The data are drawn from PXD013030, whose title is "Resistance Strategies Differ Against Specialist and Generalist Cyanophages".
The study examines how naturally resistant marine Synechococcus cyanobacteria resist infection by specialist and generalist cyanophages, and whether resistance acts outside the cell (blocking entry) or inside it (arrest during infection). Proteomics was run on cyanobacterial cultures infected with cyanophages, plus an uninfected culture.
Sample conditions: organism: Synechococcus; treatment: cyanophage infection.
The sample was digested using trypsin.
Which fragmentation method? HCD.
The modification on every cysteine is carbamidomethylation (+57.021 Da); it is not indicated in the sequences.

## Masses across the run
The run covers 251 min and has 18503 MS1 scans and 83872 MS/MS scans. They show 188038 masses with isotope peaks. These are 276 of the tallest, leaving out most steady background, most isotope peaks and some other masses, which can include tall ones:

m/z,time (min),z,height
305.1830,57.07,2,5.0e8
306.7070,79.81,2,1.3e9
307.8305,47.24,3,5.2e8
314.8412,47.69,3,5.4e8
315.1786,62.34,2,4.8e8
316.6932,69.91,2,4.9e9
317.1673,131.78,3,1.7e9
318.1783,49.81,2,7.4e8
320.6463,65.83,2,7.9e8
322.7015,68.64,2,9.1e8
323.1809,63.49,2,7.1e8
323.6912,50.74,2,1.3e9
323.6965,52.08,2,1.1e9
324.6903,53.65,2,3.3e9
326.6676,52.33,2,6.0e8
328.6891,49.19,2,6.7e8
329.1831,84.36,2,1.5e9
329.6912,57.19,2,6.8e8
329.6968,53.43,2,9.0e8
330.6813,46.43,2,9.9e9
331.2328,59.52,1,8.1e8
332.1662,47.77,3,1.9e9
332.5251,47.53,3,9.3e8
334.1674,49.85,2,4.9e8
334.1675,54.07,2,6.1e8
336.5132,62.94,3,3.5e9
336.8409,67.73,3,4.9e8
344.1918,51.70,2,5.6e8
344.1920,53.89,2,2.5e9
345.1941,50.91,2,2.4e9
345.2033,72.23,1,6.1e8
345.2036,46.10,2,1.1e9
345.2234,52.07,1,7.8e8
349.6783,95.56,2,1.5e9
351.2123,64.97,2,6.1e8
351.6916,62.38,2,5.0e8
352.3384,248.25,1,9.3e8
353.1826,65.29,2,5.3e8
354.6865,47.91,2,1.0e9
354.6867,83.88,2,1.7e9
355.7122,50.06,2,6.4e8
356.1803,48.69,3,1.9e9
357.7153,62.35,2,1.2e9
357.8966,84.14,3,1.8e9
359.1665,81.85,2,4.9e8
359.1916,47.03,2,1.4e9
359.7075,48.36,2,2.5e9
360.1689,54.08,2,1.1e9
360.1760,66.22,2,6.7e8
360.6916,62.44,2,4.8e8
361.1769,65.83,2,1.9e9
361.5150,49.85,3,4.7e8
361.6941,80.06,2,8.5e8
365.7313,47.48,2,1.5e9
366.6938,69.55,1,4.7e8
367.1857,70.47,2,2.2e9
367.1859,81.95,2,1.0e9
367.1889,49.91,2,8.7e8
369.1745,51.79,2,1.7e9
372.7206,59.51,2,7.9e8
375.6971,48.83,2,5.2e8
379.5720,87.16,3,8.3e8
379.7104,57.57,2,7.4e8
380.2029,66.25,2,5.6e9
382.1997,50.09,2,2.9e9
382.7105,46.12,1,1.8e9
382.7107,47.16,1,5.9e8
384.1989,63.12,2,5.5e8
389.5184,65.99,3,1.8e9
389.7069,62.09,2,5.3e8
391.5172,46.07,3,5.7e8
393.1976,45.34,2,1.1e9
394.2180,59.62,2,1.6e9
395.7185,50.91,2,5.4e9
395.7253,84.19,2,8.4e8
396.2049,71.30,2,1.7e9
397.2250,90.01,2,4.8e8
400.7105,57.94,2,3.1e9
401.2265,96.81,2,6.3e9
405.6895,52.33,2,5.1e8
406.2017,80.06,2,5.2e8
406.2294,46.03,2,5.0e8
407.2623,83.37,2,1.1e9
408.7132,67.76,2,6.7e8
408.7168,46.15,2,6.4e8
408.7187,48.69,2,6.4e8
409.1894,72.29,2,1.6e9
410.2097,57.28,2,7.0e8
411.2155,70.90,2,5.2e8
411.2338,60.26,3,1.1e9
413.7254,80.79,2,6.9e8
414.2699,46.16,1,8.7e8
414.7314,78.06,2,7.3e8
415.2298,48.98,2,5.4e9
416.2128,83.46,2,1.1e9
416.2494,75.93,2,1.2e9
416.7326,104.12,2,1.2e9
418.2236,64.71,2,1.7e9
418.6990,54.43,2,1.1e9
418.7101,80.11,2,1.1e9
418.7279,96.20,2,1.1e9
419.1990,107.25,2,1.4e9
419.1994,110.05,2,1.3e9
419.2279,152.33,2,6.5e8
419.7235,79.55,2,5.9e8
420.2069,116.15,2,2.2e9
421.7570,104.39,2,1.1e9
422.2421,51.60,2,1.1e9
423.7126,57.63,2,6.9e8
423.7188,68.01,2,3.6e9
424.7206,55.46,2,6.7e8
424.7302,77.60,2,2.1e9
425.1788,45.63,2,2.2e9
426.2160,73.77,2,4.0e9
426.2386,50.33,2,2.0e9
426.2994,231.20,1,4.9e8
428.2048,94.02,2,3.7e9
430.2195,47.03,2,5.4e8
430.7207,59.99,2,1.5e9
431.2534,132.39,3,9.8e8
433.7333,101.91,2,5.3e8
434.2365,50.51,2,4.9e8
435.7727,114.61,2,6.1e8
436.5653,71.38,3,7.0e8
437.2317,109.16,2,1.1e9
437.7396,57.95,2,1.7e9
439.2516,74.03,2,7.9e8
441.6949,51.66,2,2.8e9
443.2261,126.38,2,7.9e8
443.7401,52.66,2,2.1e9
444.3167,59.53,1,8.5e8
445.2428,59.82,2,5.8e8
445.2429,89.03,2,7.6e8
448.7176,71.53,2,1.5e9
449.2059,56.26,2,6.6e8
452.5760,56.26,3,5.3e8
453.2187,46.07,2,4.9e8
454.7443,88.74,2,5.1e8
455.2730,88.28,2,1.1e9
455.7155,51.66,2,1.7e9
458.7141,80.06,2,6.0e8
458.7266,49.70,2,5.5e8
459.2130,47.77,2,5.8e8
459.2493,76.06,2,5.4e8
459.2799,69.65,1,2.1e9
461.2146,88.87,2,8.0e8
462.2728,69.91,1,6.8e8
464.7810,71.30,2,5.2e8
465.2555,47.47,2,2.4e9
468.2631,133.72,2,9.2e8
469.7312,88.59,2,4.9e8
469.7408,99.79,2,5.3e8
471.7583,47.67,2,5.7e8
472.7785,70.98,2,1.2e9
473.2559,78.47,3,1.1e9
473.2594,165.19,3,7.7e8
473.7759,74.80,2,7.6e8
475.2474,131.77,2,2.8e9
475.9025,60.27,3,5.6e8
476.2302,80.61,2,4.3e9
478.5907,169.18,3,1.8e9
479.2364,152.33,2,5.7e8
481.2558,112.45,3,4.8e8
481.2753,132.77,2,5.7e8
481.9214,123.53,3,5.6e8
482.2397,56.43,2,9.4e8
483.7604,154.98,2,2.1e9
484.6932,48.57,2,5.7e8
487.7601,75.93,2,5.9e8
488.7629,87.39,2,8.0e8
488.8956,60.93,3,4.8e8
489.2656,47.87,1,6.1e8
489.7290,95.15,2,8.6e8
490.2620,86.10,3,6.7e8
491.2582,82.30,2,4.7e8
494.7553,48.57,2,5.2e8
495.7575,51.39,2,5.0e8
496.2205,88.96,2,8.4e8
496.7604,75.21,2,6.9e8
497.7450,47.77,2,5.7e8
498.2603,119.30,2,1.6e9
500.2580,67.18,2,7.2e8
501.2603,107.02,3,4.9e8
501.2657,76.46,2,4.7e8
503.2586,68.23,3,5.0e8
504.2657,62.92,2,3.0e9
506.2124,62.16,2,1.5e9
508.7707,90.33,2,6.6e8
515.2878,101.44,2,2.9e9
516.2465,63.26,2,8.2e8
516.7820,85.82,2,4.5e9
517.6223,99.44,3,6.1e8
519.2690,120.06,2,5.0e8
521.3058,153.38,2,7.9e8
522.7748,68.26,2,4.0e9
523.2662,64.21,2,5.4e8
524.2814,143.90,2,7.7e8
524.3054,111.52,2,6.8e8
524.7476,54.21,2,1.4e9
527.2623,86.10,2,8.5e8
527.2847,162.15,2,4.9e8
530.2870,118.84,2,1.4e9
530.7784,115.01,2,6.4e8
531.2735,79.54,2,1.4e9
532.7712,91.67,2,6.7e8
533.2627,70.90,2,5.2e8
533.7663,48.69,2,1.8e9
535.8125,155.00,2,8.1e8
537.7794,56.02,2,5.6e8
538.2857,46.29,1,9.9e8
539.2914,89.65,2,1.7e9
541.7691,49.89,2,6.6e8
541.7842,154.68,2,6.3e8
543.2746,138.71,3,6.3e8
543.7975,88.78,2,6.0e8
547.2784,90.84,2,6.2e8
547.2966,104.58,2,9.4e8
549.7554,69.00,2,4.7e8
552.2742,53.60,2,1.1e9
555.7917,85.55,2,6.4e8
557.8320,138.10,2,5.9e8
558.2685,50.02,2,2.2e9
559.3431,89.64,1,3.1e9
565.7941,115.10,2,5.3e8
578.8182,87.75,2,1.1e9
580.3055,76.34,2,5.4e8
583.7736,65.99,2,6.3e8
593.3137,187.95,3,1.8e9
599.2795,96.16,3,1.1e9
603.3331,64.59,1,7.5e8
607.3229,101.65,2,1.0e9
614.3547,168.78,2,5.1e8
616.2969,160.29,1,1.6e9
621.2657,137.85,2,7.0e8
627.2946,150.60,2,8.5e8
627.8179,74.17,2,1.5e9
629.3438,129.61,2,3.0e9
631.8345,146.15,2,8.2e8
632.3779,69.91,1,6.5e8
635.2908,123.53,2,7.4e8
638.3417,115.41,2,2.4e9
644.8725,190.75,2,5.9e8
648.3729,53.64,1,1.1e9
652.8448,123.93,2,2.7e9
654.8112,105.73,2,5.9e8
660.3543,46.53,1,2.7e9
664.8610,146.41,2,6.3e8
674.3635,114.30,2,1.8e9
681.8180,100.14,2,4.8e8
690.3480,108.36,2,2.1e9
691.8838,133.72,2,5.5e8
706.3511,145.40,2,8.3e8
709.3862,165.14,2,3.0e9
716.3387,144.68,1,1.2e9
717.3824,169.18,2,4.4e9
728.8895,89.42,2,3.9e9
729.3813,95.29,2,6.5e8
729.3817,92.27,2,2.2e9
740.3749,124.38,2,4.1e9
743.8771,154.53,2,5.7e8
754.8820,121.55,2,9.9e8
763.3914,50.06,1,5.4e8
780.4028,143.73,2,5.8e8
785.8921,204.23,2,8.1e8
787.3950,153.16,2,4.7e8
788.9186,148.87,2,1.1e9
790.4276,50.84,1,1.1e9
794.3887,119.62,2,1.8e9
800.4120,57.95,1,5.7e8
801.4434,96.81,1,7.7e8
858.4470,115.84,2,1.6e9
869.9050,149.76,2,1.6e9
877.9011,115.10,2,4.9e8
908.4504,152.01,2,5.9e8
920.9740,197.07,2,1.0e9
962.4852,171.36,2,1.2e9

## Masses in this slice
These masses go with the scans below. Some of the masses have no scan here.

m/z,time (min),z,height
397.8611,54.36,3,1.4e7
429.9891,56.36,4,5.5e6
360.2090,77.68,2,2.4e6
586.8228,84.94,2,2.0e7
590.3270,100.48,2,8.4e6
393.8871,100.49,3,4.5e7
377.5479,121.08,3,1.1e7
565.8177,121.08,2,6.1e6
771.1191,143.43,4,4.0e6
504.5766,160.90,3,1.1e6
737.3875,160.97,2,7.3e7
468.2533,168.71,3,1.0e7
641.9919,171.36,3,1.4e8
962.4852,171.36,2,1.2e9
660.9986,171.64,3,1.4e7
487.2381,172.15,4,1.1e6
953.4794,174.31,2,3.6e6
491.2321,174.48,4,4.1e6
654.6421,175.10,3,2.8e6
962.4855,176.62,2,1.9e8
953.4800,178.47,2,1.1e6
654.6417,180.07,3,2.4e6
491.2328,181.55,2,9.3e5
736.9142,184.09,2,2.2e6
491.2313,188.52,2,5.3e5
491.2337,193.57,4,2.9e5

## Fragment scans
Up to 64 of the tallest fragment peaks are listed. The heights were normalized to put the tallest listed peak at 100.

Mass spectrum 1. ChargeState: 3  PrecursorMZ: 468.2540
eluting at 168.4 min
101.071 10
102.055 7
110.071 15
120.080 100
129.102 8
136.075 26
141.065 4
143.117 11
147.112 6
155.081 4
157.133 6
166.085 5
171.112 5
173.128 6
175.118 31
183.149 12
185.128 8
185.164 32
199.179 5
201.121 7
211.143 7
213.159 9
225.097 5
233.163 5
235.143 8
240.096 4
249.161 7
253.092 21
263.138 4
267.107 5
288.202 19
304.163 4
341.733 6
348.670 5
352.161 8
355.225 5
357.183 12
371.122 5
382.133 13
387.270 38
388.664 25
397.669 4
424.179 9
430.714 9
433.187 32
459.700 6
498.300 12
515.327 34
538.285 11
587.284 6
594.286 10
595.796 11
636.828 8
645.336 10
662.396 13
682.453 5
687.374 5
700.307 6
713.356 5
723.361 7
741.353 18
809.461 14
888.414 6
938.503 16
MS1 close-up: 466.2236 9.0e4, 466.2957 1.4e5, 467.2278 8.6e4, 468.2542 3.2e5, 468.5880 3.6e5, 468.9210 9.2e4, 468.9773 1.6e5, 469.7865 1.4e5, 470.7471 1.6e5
Call: LVDHEFFQVLR
How sure: 0.99
Annotated peaks: [(175.118, "y1"), (288.202, "y2"), (387.270, "y3"), (515.327, "y4"), (662.396, "y5"), (809.461, "y6"), (938.503, "y7"), (538.285, "y8++"), (595.796, "y9++"), (645.336, "y10++"), (213.159, "b2"), (594.286, "b5"), (741.353, "b6"), (888.414, "b7"), (498.300, "y4-NH3"), (587.284, "y9-NH3++"), (185.164, "a2"), (713.356, "a6"), (225.097, "internal DH-CO"), (253.092, "internal DH"), (267.107, "internal HE"), (352.161, "internal VDH"), (382.133, "internal DHE"), (101.071, "Imm-Q"), (102.055, "Imm-E"), (110.071, "Imm-H"), (120.080, "Imm-F")]

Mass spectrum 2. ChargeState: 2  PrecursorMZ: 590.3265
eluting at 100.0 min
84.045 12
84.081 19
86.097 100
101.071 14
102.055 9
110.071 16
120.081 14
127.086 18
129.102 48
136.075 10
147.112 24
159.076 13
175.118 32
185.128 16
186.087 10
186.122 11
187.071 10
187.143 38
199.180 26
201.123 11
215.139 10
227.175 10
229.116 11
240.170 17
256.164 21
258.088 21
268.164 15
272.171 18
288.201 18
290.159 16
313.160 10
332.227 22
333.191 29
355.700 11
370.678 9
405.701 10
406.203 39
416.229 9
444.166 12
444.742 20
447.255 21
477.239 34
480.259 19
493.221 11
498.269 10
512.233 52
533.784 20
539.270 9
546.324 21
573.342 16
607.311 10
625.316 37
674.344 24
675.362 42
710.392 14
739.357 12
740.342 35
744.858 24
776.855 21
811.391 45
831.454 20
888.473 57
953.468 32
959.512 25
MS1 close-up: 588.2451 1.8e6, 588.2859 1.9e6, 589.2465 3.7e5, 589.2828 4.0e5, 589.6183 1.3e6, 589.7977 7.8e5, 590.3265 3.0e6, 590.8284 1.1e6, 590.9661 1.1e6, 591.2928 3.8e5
Call: LAAIHGIEAER
How sure: 0.98
Annotated peaks: [(175.118, "y1"), (674.344, "y6"), (406.203, "y7++"), (498.269, "y9++"), (533.784, "y10++"), (185.128, "b2"), (256.164, "b3"), (84.045, "Imm-E-H2O"), (86.097, "Imm-L/I"), (102.055, "Imm-E"), (110.071, "Imm-H")]

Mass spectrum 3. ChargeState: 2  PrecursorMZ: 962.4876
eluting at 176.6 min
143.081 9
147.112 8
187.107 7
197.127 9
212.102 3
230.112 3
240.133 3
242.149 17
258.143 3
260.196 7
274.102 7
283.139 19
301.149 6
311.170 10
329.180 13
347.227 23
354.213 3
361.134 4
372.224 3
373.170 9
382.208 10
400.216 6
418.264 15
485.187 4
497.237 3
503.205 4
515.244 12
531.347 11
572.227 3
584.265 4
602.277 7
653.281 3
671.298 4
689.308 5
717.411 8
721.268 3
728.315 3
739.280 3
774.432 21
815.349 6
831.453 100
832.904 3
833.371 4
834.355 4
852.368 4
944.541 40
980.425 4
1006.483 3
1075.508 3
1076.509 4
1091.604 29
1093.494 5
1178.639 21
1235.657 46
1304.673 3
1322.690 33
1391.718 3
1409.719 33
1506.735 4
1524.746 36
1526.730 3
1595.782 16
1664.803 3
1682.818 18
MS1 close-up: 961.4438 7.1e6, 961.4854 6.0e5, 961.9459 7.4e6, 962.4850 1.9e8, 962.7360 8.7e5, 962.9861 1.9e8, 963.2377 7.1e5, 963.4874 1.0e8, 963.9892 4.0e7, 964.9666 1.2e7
Call: AAVSADSSGSFIGGGELASLK
How sure: 0.99
Annotated peaks: [(147.112, "y1"), (260.196, "y2"), (347.227, "y3"), (418.264, "y4"), (531.347, "y5"), (717.411, "y7"), (774.432, "y8"), (831.453, "y9"), (944.541, "y10"), (1091.604, "y11"), (1178.639, "y12"), (1235.657, "y13"), (1322.690, "y14"), (1409.719, "y15"), (1524.746, "y16"), (1595.782, "y17"), (1682.818, "y18"), (143.081, "b2"), (242.149, "b3"), (329.180, "b4"), (400.216, "b5"), (515.244, "b6"), (602.277, "b7"), (689.308, "b8"), (980.425, "b11"), (1304.673, "y14-H2O"), (1391.718, "y15-H2O"), (832.904, "y18-H2O++"), (311.170, "b4-H2O"), (382.208, "b5-H2O"), (497.237, "b6-H2O"), (584.265, "b7-H2O"), (671.298, "b8-H2O"), (728.315, "b9-H2O"), (815.349, "b10-H2O"), (1075.508, "b12-H2O"), (372.224, "a5"), (187.107, "internal VS"), (240.133, "internal AVS-H2O"), (258.143, "internal AVS"), (274.102, "internal SAD"), (361.134, "internal SADS"), (373.170, "internal VSAD")]

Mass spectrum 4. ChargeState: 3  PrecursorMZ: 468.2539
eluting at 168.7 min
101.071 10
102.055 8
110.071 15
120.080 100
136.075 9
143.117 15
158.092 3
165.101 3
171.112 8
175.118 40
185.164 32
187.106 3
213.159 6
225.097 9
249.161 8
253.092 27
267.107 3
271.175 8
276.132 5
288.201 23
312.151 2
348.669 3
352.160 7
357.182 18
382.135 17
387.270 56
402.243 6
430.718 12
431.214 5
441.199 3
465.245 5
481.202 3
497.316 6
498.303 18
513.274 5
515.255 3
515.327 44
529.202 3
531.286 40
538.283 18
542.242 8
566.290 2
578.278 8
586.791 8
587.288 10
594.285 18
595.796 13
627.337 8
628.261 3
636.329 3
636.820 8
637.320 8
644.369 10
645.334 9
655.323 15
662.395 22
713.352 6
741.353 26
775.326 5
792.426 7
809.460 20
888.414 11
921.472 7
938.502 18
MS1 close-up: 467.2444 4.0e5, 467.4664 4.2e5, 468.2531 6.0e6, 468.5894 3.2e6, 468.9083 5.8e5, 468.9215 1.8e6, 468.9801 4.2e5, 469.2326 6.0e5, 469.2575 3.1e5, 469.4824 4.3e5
The same precursor as scan 1 and at about the same time. The peaks in common include scan 1's y3, y4, y5, y6, y7, y8++, y9++ and y10++.
Call: LVDHEFFQVLR
How sure: 0.99
Annotated peaks: [(175.118, "y1"), (288.201, "y2"), (387.270, "y3"), (515.327, "y4"), (662.395, "y5"), (809.460, "y6"), (938.502, "y7"), (538.283, "y8++"), (595.796, "y9++"), (645.334, "y10++"), (213.159, "b2"), (465.245, "b4"), (594.285, "b5"), (741.353, "b6"), (888.414, "b7"), (158.092, "y1-NH3"), (271.175, "y2-NH3"), (497.316, "y4-H2O"), (498.303, "y4-NH3"), (921.472, "y7-NH3"), (586.791, "y9-H2O++"), (587.288, "y9-NH3++"), (636.329, "y10-H2O++"), (636.820, "y10-NH3++"), (185.164, "a2"), (566.290, "a5"), (225.097, "internal DH-CO"), (253.092, "internal DH"), (267.107, "internal HE"), (276.132, "internal FQ"), (352.160, "internal VDH"), (382.135, "internal DHE"), (481.202, "internal VDHE"), (529.202, "internal DHEF"), (101.071, "Imm-Q"), (102.055, "Imm-E"), (110.071, "Imm-H"), (120.080, "Imm-F"), (637.320, "y10-NH3++ isotope")]

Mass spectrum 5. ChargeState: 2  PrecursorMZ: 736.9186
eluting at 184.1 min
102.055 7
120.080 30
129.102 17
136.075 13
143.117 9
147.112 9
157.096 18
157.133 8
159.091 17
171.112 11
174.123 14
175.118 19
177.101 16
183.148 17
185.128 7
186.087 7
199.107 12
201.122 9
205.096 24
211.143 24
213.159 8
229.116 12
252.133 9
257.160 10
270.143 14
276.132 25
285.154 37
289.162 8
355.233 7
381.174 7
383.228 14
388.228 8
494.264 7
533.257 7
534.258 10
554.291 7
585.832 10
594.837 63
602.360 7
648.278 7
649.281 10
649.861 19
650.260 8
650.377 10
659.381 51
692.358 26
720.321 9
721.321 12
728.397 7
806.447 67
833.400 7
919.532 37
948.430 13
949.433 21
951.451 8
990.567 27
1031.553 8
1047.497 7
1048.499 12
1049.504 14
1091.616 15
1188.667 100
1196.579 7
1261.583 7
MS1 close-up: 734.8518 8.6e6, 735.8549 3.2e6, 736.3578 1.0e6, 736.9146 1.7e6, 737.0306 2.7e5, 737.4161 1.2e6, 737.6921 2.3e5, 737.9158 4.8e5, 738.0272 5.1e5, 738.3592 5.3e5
Call: VGQPTALFGTLVNR
How sure: 0.90
Annotated peaks: [(175.118, "y1"), (289.162, "y2"), (388.228, "y3"), (602.360, "y5"), (659.381, "y6"), (806.447, "y7"), (919.532, "y8"), (990.567, "y9"), (1091.616, "y10"), (1188.667, "y11"), (594.837, "y11++"), (157.096, "b2"), (285.154, "b3"), (554.291, "b6"), (585.832, "y11-H2O++"), (649.861, "y12-H2O++"), (129.102, "a2"), (257.160, "a3"), (728.397, "prec-NH3++"), (157.133, "internal AL-CO"), (171.112, "internal PT-CO"), (177.101, "internal FG-CO"), (185.128, "internal AL"), (186.087, "internal GQ"), (199.107, "internal PT"), (205.096, "internal FG"), (213.159, "internal LV"), (252.133, "internal PTA-H2O"), (270.143, "internal PTA"), (383.228, "internal PTAL"), (120.080, "Imm-F")]

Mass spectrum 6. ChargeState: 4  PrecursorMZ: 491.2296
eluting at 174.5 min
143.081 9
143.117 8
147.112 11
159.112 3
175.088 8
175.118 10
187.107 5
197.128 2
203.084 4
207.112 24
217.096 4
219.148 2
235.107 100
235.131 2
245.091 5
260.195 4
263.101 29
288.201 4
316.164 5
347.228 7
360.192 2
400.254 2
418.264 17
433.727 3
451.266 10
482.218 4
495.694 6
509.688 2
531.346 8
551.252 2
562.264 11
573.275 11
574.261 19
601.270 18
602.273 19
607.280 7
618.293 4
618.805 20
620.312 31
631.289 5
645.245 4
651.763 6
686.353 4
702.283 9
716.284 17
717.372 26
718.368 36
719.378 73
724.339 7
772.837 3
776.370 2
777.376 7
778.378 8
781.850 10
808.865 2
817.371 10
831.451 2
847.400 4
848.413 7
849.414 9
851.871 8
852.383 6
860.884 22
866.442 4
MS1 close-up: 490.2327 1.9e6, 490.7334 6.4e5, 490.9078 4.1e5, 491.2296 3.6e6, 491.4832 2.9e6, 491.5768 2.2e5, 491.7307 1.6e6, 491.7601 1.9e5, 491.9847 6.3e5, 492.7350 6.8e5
Against scan 3, the neutral mass is about 37.93 Da heavier. The peaks in common include scan 3's b2, b7, y1, y2, y3, y4 and y5.
Call: AAVSADSSGSFIGGGELASLK plus a calcium ion in place of two protons (+37.947 Da), site not determined
How sure: 0.90
Annotated peaks: [(147.112, "y1"), (260.195, "y2"), (347.228, "y3"), (418.264, "y4"), (531.346, "y5"), (724.339, "y15++"), (781.850, "y16++"), (817.371, "y17++"), (860.884, "y18++"), (143.081, "b2"), (602.273, "b7"), (400.254, "y4-H2O"), (772.837, "y16-H2O++"), (851.871, "y18-H2O++")]

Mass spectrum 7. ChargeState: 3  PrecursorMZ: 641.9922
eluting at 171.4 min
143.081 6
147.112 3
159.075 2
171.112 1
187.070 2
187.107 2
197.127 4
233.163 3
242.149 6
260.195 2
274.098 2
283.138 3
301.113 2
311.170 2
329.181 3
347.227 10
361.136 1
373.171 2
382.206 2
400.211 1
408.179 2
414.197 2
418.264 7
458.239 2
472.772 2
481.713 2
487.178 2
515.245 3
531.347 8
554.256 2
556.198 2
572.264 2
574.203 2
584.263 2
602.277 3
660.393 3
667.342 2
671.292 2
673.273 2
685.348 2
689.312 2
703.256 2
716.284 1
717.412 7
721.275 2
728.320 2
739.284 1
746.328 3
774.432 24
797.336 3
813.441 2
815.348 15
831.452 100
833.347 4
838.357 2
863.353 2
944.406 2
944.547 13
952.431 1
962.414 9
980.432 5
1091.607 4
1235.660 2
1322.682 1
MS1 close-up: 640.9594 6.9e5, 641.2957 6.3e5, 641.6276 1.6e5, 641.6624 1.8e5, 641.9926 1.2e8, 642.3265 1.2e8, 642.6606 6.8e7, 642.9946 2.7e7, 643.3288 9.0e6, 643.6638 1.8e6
The same neutral mass as scan 3, in a different charge state, but 5 min earlier. The peaks in common include that scan's y4, y5, y7, y8, y9, y11, y13 and y14.
Call: AAVSADSSGSFIGGGELASLK
How sure: 0.99
Annotated peaks: [(147.112, "y1"), (260.195, "y2"), (347.227, "y3"), (418.264, "y4"), (531.347, "y5"), (660.393, "y6"), (717.412, "y7"), (774.432, "y8"), (831.452, "y9"), (472.772, "y10++"), (1091.607, "y11"), (1235.660, "y13"), (1322.682, "y14"), (143.081, "b2"), (242.149, "b3"), (329.181, "b4"), (515.245, "b6"), (602.277, "b7"), (689.312, "b8"), (746.328, "b9"), (980.432, "b11"), (813.441, "y9-H2O"), (311.170, "b4-H2O"), (382.206, "b5-H2O"), (584.263, "b7-H2O"), (671.292, "b8-H2O"), (728.320, "b9-H2O"), (815.348, "b10-H2O"), (962.414, "b11-H2O"), (952.431, "a11"), (159.075, "internal SA"), (171.112, "internal AV"), (187.070, "internal AD"), (187.107, "internal VS"), (301.113, "internal GGGE"), (361.136, "internal SADS"), (373.171, "internal VSAD")]

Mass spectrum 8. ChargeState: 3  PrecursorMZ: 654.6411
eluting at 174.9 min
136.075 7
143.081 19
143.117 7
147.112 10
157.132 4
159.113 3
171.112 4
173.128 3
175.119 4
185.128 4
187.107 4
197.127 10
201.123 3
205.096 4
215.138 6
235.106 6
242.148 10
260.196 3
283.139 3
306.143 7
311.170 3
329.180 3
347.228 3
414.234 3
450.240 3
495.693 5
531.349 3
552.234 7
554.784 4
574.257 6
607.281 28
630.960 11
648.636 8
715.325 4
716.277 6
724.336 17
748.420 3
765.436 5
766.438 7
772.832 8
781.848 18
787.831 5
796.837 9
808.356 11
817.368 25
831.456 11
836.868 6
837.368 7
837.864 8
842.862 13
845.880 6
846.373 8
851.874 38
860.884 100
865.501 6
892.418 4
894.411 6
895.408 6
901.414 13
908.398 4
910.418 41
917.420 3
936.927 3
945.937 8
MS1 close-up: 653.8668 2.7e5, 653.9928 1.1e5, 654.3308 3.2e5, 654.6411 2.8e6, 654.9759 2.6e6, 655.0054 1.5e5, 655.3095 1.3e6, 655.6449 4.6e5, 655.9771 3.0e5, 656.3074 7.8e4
Same neutral mass as scan 6, in a different charge state and at about the same time. A modification may sit on another residue here, which would move the fragments between the two sites. Shared peaks include scan 6's b2, y1, y2, y3, y5, y16++, y17++ and y18++.
Call: AAVSADSSGSFIGGGELASLK, carrying a calcium ion in place of two protons (+37.947 Da) at an undetermined site
How sure: 0.90
Annotated peaks: [(147.112, "y1"), (260.196, "y2"), (347.228, "y3"), (531.349, "y5"), (831.456, "y9"), (781.848, "y16++"), (817.368, "y17++"), (860.884, "y18++"), (574.257, "y18+++"), (910.418, "y19++"), (607.281, "y19+++"), (945.937, "y20++"), (630.960, "y20+++"), (143.081, "b2"), (242.148, "b3"), (329.180, "b4"), (201.123, "y4-NH3++"), (808.356, "y17-H2O++"), (851.874, "y18-H2O++"), (901.414, "y19-H2O++"), (936.927, "y20-H2O++"), (311.170, "b4-H2O"), (648.636, "prec-H2O+++"), (143.117, "internal AV-CO"), (157.132, "internal LA-CO"), (159.113, "internal VS-CO"), (171.112, "internal AV"), (185.128, "internal LA"), (187.107, "internal VS"), (235.106, "internal SF")]

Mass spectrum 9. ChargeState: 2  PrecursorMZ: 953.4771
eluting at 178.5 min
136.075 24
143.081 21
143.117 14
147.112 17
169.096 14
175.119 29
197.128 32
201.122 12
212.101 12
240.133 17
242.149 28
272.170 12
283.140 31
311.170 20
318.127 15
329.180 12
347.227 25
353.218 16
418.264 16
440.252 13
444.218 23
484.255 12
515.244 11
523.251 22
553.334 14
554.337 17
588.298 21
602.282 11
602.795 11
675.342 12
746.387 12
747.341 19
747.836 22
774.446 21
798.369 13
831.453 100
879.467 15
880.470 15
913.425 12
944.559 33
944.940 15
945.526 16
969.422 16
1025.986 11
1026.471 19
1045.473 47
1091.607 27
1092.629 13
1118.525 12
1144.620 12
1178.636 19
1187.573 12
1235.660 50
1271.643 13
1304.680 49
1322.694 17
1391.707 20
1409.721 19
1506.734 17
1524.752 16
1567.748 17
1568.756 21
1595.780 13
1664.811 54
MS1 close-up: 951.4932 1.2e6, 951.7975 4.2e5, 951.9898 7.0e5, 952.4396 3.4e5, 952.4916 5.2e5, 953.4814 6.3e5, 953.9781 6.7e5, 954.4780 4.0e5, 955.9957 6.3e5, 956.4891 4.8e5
Call: unidentified

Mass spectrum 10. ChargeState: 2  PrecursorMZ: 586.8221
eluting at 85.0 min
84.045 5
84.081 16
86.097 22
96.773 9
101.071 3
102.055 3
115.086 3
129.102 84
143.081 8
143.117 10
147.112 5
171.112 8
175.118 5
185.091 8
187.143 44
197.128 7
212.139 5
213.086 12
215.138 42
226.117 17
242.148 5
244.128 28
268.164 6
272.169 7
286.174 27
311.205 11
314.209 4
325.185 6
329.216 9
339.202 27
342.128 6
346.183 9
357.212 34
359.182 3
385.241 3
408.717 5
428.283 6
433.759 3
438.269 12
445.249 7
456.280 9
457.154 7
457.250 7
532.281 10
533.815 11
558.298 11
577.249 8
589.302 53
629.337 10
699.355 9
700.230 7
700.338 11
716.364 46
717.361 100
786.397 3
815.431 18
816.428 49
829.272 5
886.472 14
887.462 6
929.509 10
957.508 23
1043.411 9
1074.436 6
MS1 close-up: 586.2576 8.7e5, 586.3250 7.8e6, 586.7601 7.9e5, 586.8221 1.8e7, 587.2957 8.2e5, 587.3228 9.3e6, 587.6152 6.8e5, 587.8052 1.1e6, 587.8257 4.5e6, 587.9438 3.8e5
Call: AATLVQGSVGGGR
How sure: 0.99
Annotated peaks: [(175.118, "y1"), (346.183, "y4"), (445.249, "y5"), (532.281, "y6"), (589.302, "y7"), (717.361, "y8"), (359.182, "y8++"), (816.428, "y9"), (408.717, "y9++"), (929.509, "y10"), (143.081, "b2"), (244.128, "b3"), (357.212, "b4"), (456.280, "b5"), (699.355, "y8-H2O"), (700.338, "y8-NH3"), (226.117, "b3-H2O"), (339.202, "b4-H2O"), (438.269, "b5-H2O"), (115.086, "a2"), (329.216, "a4"), (428.283, "a5"), (187.143, "internal TL-CO"), (197.128, "internal TL-H2O"), (215.138, "internal TL"), (268.164, "internal ATL-H2O"), (286.174, "internal ATL"), (314.209, "internal TLV"), (385.241, "internal ATLV"), (84.045, "Imm-Q-NH3"), (86.097, "Imm-L/I"), (101.071, "Imm-Q")]

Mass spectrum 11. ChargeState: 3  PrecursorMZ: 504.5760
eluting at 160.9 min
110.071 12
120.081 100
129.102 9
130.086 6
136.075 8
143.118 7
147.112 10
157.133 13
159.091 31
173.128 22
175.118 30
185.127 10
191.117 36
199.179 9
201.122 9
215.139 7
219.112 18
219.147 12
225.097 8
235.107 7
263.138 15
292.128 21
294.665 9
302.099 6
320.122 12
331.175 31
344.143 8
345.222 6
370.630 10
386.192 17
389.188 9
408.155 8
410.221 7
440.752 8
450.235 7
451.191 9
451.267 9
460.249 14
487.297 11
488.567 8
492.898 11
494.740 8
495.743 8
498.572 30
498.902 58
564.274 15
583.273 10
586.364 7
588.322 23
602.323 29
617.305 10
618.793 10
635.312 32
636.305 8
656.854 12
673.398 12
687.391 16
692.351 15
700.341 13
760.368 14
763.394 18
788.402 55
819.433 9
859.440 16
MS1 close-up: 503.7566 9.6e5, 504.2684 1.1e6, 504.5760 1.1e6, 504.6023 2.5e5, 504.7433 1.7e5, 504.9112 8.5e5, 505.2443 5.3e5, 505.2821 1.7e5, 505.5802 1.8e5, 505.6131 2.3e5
Call: QFAPEEVSAQVLR with a calcium ion in place of two protons (+37.947 Da) (unlocalised)
How sure: 0.60
Annotated peaks: [(175.118, "y1"), (586.364, "y5"), (673.398, "y6"), (583.273, "y10++"), (389.188, "y10+++"), (618.793, "y11++"), (498.572, "prec-H2O+++"), (498.902, "prec-NH3+++"), (120.081, "Imm-F")]

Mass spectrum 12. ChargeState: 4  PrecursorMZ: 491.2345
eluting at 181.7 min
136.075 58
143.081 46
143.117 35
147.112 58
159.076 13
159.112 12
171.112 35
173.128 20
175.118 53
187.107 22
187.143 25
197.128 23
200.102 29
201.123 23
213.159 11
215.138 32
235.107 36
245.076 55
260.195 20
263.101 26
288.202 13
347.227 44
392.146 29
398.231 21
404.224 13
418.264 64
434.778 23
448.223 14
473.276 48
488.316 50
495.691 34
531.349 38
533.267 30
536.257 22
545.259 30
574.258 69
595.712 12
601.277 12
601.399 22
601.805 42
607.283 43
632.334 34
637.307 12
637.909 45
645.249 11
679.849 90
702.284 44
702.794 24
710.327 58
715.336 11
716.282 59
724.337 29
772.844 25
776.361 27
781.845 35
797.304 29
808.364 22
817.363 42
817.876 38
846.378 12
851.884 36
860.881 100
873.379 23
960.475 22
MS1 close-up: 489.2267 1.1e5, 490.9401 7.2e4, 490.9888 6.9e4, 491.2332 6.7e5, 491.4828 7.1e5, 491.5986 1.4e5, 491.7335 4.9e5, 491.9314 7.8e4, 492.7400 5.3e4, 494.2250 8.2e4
Call: no confident match

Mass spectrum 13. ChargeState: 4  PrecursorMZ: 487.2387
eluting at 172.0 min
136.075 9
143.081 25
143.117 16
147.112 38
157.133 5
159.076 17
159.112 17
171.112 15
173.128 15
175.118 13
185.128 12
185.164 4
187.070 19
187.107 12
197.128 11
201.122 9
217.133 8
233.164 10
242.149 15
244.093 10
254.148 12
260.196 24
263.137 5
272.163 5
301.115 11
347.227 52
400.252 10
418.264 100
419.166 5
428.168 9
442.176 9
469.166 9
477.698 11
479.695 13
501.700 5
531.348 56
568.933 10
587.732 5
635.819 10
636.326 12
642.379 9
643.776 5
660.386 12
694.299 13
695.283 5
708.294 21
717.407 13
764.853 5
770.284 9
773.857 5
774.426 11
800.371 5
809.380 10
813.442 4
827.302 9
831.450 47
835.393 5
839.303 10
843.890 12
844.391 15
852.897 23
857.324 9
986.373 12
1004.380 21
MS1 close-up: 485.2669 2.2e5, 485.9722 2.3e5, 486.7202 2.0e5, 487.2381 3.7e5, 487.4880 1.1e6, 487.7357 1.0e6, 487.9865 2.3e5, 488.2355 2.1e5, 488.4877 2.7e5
Relative to scan 3, the neutral mass is about 21.97 Da heavier. Shared peaks include scan 3's y1, y2, y3, y4, y5, y7, y8 and y9.
Call: AAVSADSSGSFIGGGELASLK, carrying a sodium ion in place of a proton (+21.982 Da) at an undetermined site
How sure: 0.90
Annotated peaks: [(147.112, "y1"), (260.196, "y2"), (347.227, "y3"), (418.264, "y4"), (531.348, "y5"), (660.386, "y6"), (717.407, "y7"), (774.426, "y8"), (831.450, "y9"), (773.857, "y16++"), (809.380, "y17++"), (852.897, "y18++"), (143.081, "b2"), (242.149, "b3"), (400.252, "y4-H2O"), (201.122, "y4-NH3++"), (642.379, "y6-H2O"), (813.442, "y9-H2O"), (764.853, "y16-H2O++"), (800.371, "y17-H2O++"), (843.890, "y18-H2O++"), (844.391, "y18-NH3++"), (143.117, "internal AV-CO"), (157.133, "internal LA-CO"), (159.076, "internal SA"), (159.112, "internal VS-CO"), (171.112, "internal AV"), (185.128, "internal LA"), (187.070, "internal GE"), (187.107, "internal VS"), (244.093, "internal GGE"), (301.115, "internal GGGE")]

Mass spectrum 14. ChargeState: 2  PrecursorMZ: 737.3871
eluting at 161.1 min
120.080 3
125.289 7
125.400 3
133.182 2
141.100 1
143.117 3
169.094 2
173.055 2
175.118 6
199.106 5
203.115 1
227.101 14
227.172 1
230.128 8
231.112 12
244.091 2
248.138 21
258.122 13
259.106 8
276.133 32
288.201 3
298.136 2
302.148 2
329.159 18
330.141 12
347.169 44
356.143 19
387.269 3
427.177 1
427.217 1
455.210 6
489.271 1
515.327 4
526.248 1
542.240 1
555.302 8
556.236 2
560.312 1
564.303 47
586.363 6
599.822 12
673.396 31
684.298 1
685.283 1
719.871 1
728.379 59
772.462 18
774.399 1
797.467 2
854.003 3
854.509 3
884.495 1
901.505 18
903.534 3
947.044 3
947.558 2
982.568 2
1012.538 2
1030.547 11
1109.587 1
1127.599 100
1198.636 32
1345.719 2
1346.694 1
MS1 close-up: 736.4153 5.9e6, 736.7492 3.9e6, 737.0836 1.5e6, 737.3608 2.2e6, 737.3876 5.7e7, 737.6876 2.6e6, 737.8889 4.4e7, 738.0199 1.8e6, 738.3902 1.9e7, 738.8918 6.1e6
Call: QFAPEEVSAQVLR
How sure: 0.99
Annotated peaks: [(175.118, "y1"), (288.201, "y2"), (387.269, "y3"), (515.327, "y4"), (586.363, "y5"), (673.396, "y6"), (772.462, "y7"), (901.505, "y8"), (1030.547, "y9"), (1127.599, "y10"), (564.303, "y10++"), (1198.636, "y11"), (599.822, "y11++"), (276.133, "b2"), (347.169, "b3"), (1012.538, "y9-H2O"), (1109.587, "y10-H2O"), (555.302, "y10-H2O++"), (258.122, "b2-H2O"), (259.106, "b2-NH3"), (329.159, "b3-H2O"), (330.141, "b3-NH3"), (556.236, "b5-NH3"), (684.298, "b6-H2O"), (685.283, "b6-NH3"), (248.138, "a2"), (728.379, "prec-H2O++"), (199.106, "internal PE-CO"), (227.101, "internal PE"), (298.136, "internal APE"), (356.143, "internal PEE"), (427.177, "internal APEE"), (455.210, "internal PEEV"), (542.240, "internal PEEVS"), (120.080, "Imm-F")]

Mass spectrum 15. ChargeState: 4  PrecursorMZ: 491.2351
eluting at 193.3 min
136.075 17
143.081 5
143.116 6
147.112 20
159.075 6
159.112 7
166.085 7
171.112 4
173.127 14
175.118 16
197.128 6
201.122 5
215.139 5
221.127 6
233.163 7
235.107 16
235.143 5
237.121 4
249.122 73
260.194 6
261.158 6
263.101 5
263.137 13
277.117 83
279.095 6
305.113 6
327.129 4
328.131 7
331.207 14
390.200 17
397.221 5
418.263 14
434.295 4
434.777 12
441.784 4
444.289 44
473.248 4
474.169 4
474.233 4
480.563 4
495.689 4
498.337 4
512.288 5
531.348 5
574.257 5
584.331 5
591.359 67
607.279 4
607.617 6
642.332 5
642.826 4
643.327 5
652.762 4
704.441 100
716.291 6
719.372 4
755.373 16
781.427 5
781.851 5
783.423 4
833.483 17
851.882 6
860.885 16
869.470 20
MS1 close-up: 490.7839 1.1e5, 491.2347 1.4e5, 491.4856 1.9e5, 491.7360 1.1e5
Call: AAVSADSSGSFIGGGELASLK and a potassium ion in place of a proton (+37.956 Da), position not fixed by the fragments
How sure: 0.40
Annotated peaks: [(147.112, "y1"), (260.194, "y2"), (418.263, "y4"), (531.348, "y5"), (755.373, "y7"), (781.851, "y16++"), (860.885, "y18++"), (143.081, "b2"), (201.122, "y4-NH3++"), (851.882, "y18-H2O++")]

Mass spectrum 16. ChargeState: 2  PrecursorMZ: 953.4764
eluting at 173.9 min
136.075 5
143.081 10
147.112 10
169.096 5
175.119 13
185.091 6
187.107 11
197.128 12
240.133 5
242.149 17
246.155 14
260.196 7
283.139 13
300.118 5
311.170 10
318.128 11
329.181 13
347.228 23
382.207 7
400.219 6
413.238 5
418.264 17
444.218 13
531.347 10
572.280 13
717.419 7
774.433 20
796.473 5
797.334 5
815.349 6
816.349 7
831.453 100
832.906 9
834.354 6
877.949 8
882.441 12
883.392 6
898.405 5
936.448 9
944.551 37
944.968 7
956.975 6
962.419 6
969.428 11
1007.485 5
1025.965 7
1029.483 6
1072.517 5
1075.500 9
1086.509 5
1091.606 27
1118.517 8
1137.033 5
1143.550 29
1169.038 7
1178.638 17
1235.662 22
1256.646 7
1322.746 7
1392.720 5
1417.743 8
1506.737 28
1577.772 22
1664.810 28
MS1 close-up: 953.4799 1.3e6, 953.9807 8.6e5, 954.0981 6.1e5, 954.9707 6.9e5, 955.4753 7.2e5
Call: AAVSAD(-h2o)SSGSFIGGGELASLK
How sure: 0.40
Runners-up: AAVSADSS(-h2o)GSFIGGGELASLK 0.25; AAVSADS(-h2o)SGSFIGGGELASLK 0.25
Annotated peaks, taking the likeliest candidate: [(147.112, "y1"), (260.196, "y2"), (347.228, "y3"), (418.264, "y4"), (531.347, "y5"), (774.433, "y8"), (831.453, "y9"), (1091.606, "y11"), (1178.638, "y12"), (1235.662, "y13"), (1506.737, "y16"), (1577.772, "y17"), (1664.810, "y18"), (832.906, "y18++"), (882.441, "y19++"), (143.081, "b2"), (242.149, "b3"), (329.181, "b4"), (400.219, "b5"), (815.349, "b10"), (962.419, "b11"), (1075.500, "b12"), (311.170, "b4-H2O"), (382.207, "b5-H2O"), (797.334, "b10-H2O"), (944.968, "prec-NH3++"), (169.096, "internal VS-H2O"), (187.107, "internal VS"), (816.349, "b10 isotope")]

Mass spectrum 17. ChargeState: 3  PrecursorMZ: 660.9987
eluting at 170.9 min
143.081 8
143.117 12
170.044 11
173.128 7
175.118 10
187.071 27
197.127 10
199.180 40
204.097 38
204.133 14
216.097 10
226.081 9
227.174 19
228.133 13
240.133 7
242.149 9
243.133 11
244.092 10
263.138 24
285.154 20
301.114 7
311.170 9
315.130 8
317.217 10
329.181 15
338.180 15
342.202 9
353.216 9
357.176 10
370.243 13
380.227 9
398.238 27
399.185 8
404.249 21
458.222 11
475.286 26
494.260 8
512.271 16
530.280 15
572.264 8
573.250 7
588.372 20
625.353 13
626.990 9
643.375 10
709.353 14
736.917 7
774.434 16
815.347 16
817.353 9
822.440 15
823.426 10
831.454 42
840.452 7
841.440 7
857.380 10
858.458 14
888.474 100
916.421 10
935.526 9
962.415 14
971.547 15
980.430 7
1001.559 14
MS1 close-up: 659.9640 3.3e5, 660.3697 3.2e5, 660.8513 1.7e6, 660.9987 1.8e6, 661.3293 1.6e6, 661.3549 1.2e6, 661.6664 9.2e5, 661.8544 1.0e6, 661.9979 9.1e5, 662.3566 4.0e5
Call: not identified

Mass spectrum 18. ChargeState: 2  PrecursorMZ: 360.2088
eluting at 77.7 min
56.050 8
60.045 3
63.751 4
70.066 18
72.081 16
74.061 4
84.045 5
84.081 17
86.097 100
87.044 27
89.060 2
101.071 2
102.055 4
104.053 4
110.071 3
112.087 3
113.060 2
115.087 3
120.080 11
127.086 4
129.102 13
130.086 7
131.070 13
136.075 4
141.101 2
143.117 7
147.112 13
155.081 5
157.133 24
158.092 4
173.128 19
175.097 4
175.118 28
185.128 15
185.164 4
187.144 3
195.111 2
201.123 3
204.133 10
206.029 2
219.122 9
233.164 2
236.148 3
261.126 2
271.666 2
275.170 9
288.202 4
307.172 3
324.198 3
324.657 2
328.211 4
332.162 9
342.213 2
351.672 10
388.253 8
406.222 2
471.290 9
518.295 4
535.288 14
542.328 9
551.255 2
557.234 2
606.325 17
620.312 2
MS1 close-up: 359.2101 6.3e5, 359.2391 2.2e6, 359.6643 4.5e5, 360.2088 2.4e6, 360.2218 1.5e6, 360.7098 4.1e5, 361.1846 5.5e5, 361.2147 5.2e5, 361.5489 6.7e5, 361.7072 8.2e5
Call: LAM(ox)IAGK
How sure: 0.99
Annotated peaks: [(147.112, "y1"), (204.133, "y2"), (275.170, "y3"), (388.253, "y4"), (535.288, "y5"), (606.325, "y6"), (185.128, "b2"), (332.162, "b3"), (129.102, "y1-H2O"), (130.086, "y1-NH3"), (471.290, "y5-CH4SO"), (542.328, "y6-CH4SO"), (157.133, "a2"), (328.211, "prec-CH4SO++"), (261.126, "internal M(ox)I"), (84.081, "Imm-K-NH3"), (86.097, "Imm-L/I"), (104.053, "Imm-M")]

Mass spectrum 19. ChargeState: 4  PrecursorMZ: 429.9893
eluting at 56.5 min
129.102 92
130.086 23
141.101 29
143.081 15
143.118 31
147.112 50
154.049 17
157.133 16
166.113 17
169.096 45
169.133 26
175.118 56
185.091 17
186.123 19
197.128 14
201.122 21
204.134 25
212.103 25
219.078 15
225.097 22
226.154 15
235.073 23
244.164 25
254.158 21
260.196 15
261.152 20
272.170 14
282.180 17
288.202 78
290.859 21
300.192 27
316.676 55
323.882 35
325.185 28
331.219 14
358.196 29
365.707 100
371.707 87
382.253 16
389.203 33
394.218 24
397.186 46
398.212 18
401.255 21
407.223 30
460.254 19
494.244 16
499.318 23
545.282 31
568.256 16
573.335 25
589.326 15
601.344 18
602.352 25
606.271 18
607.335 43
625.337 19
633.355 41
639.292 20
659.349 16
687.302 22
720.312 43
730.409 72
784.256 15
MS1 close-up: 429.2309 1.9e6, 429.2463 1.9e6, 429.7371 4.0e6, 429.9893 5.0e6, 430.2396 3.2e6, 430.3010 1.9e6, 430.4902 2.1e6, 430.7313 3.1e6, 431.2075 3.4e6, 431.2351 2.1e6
Call: RPKPPKPPVNSEENK
How sure: 0.90
Annotated peaks: [(147.112, "y1"), (261.152, "y2"), (606.271, "y5"), (720.312, "y6"), (254.158, "b2"), (382.253, "b3"), (401.255, "b7++"), (300.192, "b8+++"), (499.318, "b9++"), (129.102, "y1-H2O"), (130.086, "y1-NH3"), (659.349, "y12-H2O++")]

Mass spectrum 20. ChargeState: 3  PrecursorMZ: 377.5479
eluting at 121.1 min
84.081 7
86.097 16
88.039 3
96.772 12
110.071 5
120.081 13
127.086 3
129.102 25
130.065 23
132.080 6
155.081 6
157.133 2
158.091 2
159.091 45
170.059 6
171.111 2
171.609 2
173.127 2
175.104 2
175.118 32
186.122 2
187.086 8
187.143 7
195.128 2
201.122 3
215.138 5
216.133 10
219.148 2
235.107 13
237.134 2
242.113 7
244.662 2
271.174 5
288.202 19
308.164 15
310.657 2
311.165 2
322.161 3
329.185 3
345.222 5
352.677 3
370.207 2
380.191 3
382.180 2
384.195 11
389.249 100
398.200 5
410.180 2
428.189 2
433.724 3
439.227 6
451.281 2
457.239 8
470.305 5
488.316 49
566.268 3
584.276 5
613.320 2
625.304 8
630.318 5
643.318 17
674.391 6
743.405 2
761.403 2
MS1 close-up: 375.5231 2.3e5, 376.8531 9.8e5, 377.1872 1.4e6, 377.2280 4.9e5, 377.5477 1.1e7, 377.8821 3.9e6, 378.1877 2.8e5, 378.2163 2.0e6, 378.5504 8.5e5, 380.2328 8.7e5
Call: SKGPSWVTLR
How sure: 0.99
Annotated peaks: [(175.118, "y1"), (288.202, "y2"), (389.249, "y3"), (195.128, "y3++"), (488.316, "y4"), (244.662, "y4++"), (674.391, "y5"), (216.133, "b2"), (370.207, "b4"), (457.239, "b5"), (643.318, "b6"), (322.161, "b6++"), (158.091, "y1-NH3"), (271.174, "y2-NH3"), (186.122, "y3-H2O++"), (470.305, "y4-H2O"), (329.185, "y5-NH3++"), (439.227, "b5-H2O"), (625.304, "b6-H2O"), (127.086, "internal GP-CO"), (155.081, "internal GP"), (173.127, "internal VT-CO"), (187.143, "internal TL-CO"), (201.122, "internal VT"), (215.138, "internal TL"), (242.113, "internal GPS"), (428.189, "internal GPSW"), (84.081, "Imm-K-NH3"), (86.097, "Imm-L/I"), (159.091, "Imm-W")]

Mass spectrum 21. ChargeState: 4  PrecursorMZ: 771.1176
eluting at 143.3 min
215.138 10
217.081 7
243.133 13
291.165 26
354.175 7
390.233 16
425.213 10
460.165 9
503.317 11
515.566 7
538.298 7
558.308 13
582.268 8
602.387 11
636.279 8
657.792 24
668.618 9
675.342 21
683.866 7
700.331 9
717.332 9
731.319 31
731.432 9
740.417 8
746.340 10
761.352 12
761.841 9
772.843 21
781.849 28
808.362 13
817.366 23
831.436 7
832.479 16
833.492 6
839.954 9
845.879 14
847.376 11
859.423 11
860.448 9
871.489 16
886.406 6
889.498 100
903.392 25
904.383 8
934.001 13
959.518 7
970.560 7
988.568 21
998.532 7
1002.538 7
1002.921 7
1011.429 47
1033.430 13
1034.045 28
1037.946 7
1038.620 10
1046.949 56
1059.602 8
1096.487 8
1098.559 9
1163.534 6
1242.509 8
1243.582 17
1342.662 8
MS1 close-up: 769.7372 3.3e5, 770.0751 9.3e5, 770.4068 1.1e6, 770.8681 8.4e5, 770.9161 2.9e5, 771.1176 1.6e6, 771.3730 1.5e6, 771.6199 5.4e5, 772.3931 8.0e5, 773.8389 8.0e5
Call: RSFEQTHGENQFTAGDTDAVGTEVLVSGK as its M+1 isotope
How sure: 0.99
Annotated peaks: [(291.165, "y3"), (390.233, "y4"), (503.317, "y5"), (602.387, "y6"), (731.432, "y7"), (832.479, "y8"), (889.498, "y9"), (988.568, "y10"), (1059.602, "y11"), (886.406, "b7"), (657.792, "b11++"), (731.319, "b12++"), (781.849, "b13++"), (817.366, "b14++"), (845.879, "b15++"), (903.392, "b16++"), (636.279, "b17+++"), (1011.429, "b18++"), (1046.949, "b19++"), (1096.487, "b20++"), (871.489, "y9-H2O"), (970.560, "y10-H2O"), (772.843, "b13-H2O++"), (808.362, "b14-H2O++"), (1002.921, "b18-NH3++"), (1037.946, "b19-H2O++"), (217.081, "internal DT")]

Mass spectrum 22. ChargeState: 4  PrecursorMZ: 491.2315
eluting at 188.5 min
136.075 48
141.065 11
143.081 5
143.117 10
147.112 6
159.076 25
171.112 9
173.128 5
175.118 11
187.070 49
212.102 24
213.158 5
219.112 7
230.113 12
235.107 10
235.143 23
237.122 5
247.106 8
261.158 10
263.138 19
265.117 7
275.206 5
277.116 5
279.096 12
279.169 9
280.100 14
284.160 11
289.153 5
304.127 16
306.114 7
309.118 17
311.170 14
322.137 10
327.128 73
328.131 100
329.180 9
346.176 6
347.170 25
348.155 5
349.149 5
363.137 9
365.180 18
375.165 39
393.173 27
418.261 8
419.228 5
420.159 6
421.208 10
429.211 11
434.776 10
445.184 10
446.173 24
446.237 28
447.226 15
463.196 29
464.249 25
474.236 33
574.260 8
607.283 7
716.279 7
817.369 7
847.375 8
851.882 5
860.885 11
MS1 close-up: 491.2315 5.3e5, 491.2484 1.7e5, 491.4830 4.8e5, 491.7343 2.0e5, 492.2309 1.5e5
Call: AAVSADSSGSFIGGGELASLK and a calcium ion in place of two protons (+37.947 Da), position not fixed by the fragments
How sure: 0.30
Annotated peaks: [(147.112, "y1"), (418.261, "y4"), (817.369, "y17++"), (860.885, "y18++"), (143.081, "b2"), (329.180, "b4"), (851.882, "y18-H2O++"), (311.170, "b4-H2O")]

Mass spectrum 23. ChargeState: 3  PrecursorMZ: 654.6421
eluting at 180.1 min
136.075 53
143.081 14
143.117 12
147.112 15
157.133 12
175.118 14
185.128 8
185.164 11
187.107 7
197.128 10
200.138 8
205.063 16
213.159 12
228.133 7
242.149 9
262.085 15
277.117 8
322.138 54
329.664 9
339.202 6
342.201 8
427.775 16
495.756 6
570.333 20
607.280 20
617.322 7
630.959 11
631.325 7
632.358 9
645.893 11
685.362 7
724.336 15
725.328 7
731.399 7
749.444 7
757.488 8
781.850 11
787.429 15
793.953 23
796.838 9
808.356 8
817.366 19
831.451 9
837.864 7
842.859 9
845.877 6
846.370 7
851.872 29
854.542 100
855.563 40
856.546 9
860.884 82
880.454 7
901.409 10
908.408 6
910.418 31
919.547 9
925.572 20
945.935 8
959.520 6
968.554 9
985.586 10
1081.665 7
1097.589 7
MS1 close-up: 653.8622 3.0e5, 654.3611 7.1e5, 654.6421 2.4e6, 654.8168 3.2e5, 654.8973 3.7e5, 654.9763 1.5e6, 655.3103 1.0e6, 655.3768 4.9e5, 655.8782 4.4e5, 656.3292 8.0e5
Call: AAVSADSSGSFIGGGELASLK with a calcium ion in place of two protons (+37.947 Da); the site is not settled
How sure: 0.40
Annotated peaks: [(147.112, "y1"), (724.336, "y15++"), (781.850, "y16++"), (817.366, "y17++"), (860.884, "y18++"), (910.418, "y19++"), (607.280, "y19+++"), (945.935, "y20++"), (630.959, "y20+++"), (143.081, "b2"), (242.149, "b3"), (808.356, "y17-H2O++"), (851.872, "y18-H2O++"), (901.409, "y19-H2O++"), (228.133, "internal IGG")]

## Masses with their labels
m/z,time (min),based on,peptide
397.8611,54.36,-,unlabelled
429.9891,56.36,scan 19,RPKPPKPPVNSEENK
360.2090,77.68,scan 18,LAM(ox)IAGK
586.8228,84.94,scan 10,AATLVQGSVGGGR
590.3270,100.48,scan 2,LAAIHGIEAER
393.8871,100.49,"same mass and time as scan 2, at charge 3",LAAIHGIEAER
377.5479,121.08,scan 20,SKGPSWVTLR
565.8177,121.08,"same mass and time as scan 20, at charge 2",SKGPSWVTLR
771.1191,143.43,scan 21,RSFEQTHGENQFTAGDTDAVGTEVLVSGK as its M+1 isotope
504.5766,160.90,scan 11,"QFAPEEVSAQVLR, carrying a calcium ion in place of two protons (+37.947 Da) at an undetermined site (uncertain)"
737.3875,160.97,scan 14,QFAPEEVSAQVLR
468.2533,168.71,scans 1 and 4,LVDHEFFQVLR
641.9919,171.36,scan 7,AAVSADSSGSFIGGGELASLK
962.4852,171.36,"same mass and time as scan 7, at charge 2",AAVSADSSGSFIGGGELASLK
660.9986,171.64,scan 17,unlabelled
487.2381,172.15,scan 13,AAVSADSSGSFIGGGELASLK with a sodium ion in place of a proton (+21.982 Da) (unlocalised)
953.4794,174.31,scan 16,AAVSAD(-h2o)SSGSFIGGGELASLK (site uncertain)
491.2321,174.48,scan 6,AAVSADSSGSFIGGGELASLK with a calcium ion in place of two protons (+37.947 Da) (unlocalised)
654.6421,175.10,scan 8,"AAVSADSSGSFIGGGELASLK plus a calcium ion in place of two protons (+37.947 Da), site not determined"
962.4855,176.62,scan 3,AAVSADSSGSFIGGGELASLK
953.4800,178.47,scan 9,unlabelled
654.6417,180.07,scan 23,"AAVSADSSGSFIGGGELASLK and a calcium ion in place of two protons (+37.947 Da), position not fixed by the fragments (only a guess)"
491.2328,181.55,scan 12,unlabelled
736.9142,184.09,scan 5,VGQPTALFGTLVNR
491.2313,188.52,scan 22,AAVSADSSGSFIGGGELASLK + a calcium ion in place of two protons (+37.947 Da) (site open) (only a guess)
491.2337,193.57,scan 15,"AAVSADSSGSFIGGGELASLK plus a potassium ion in place of a proton (+37.956 Da), site not determined (only a guess)"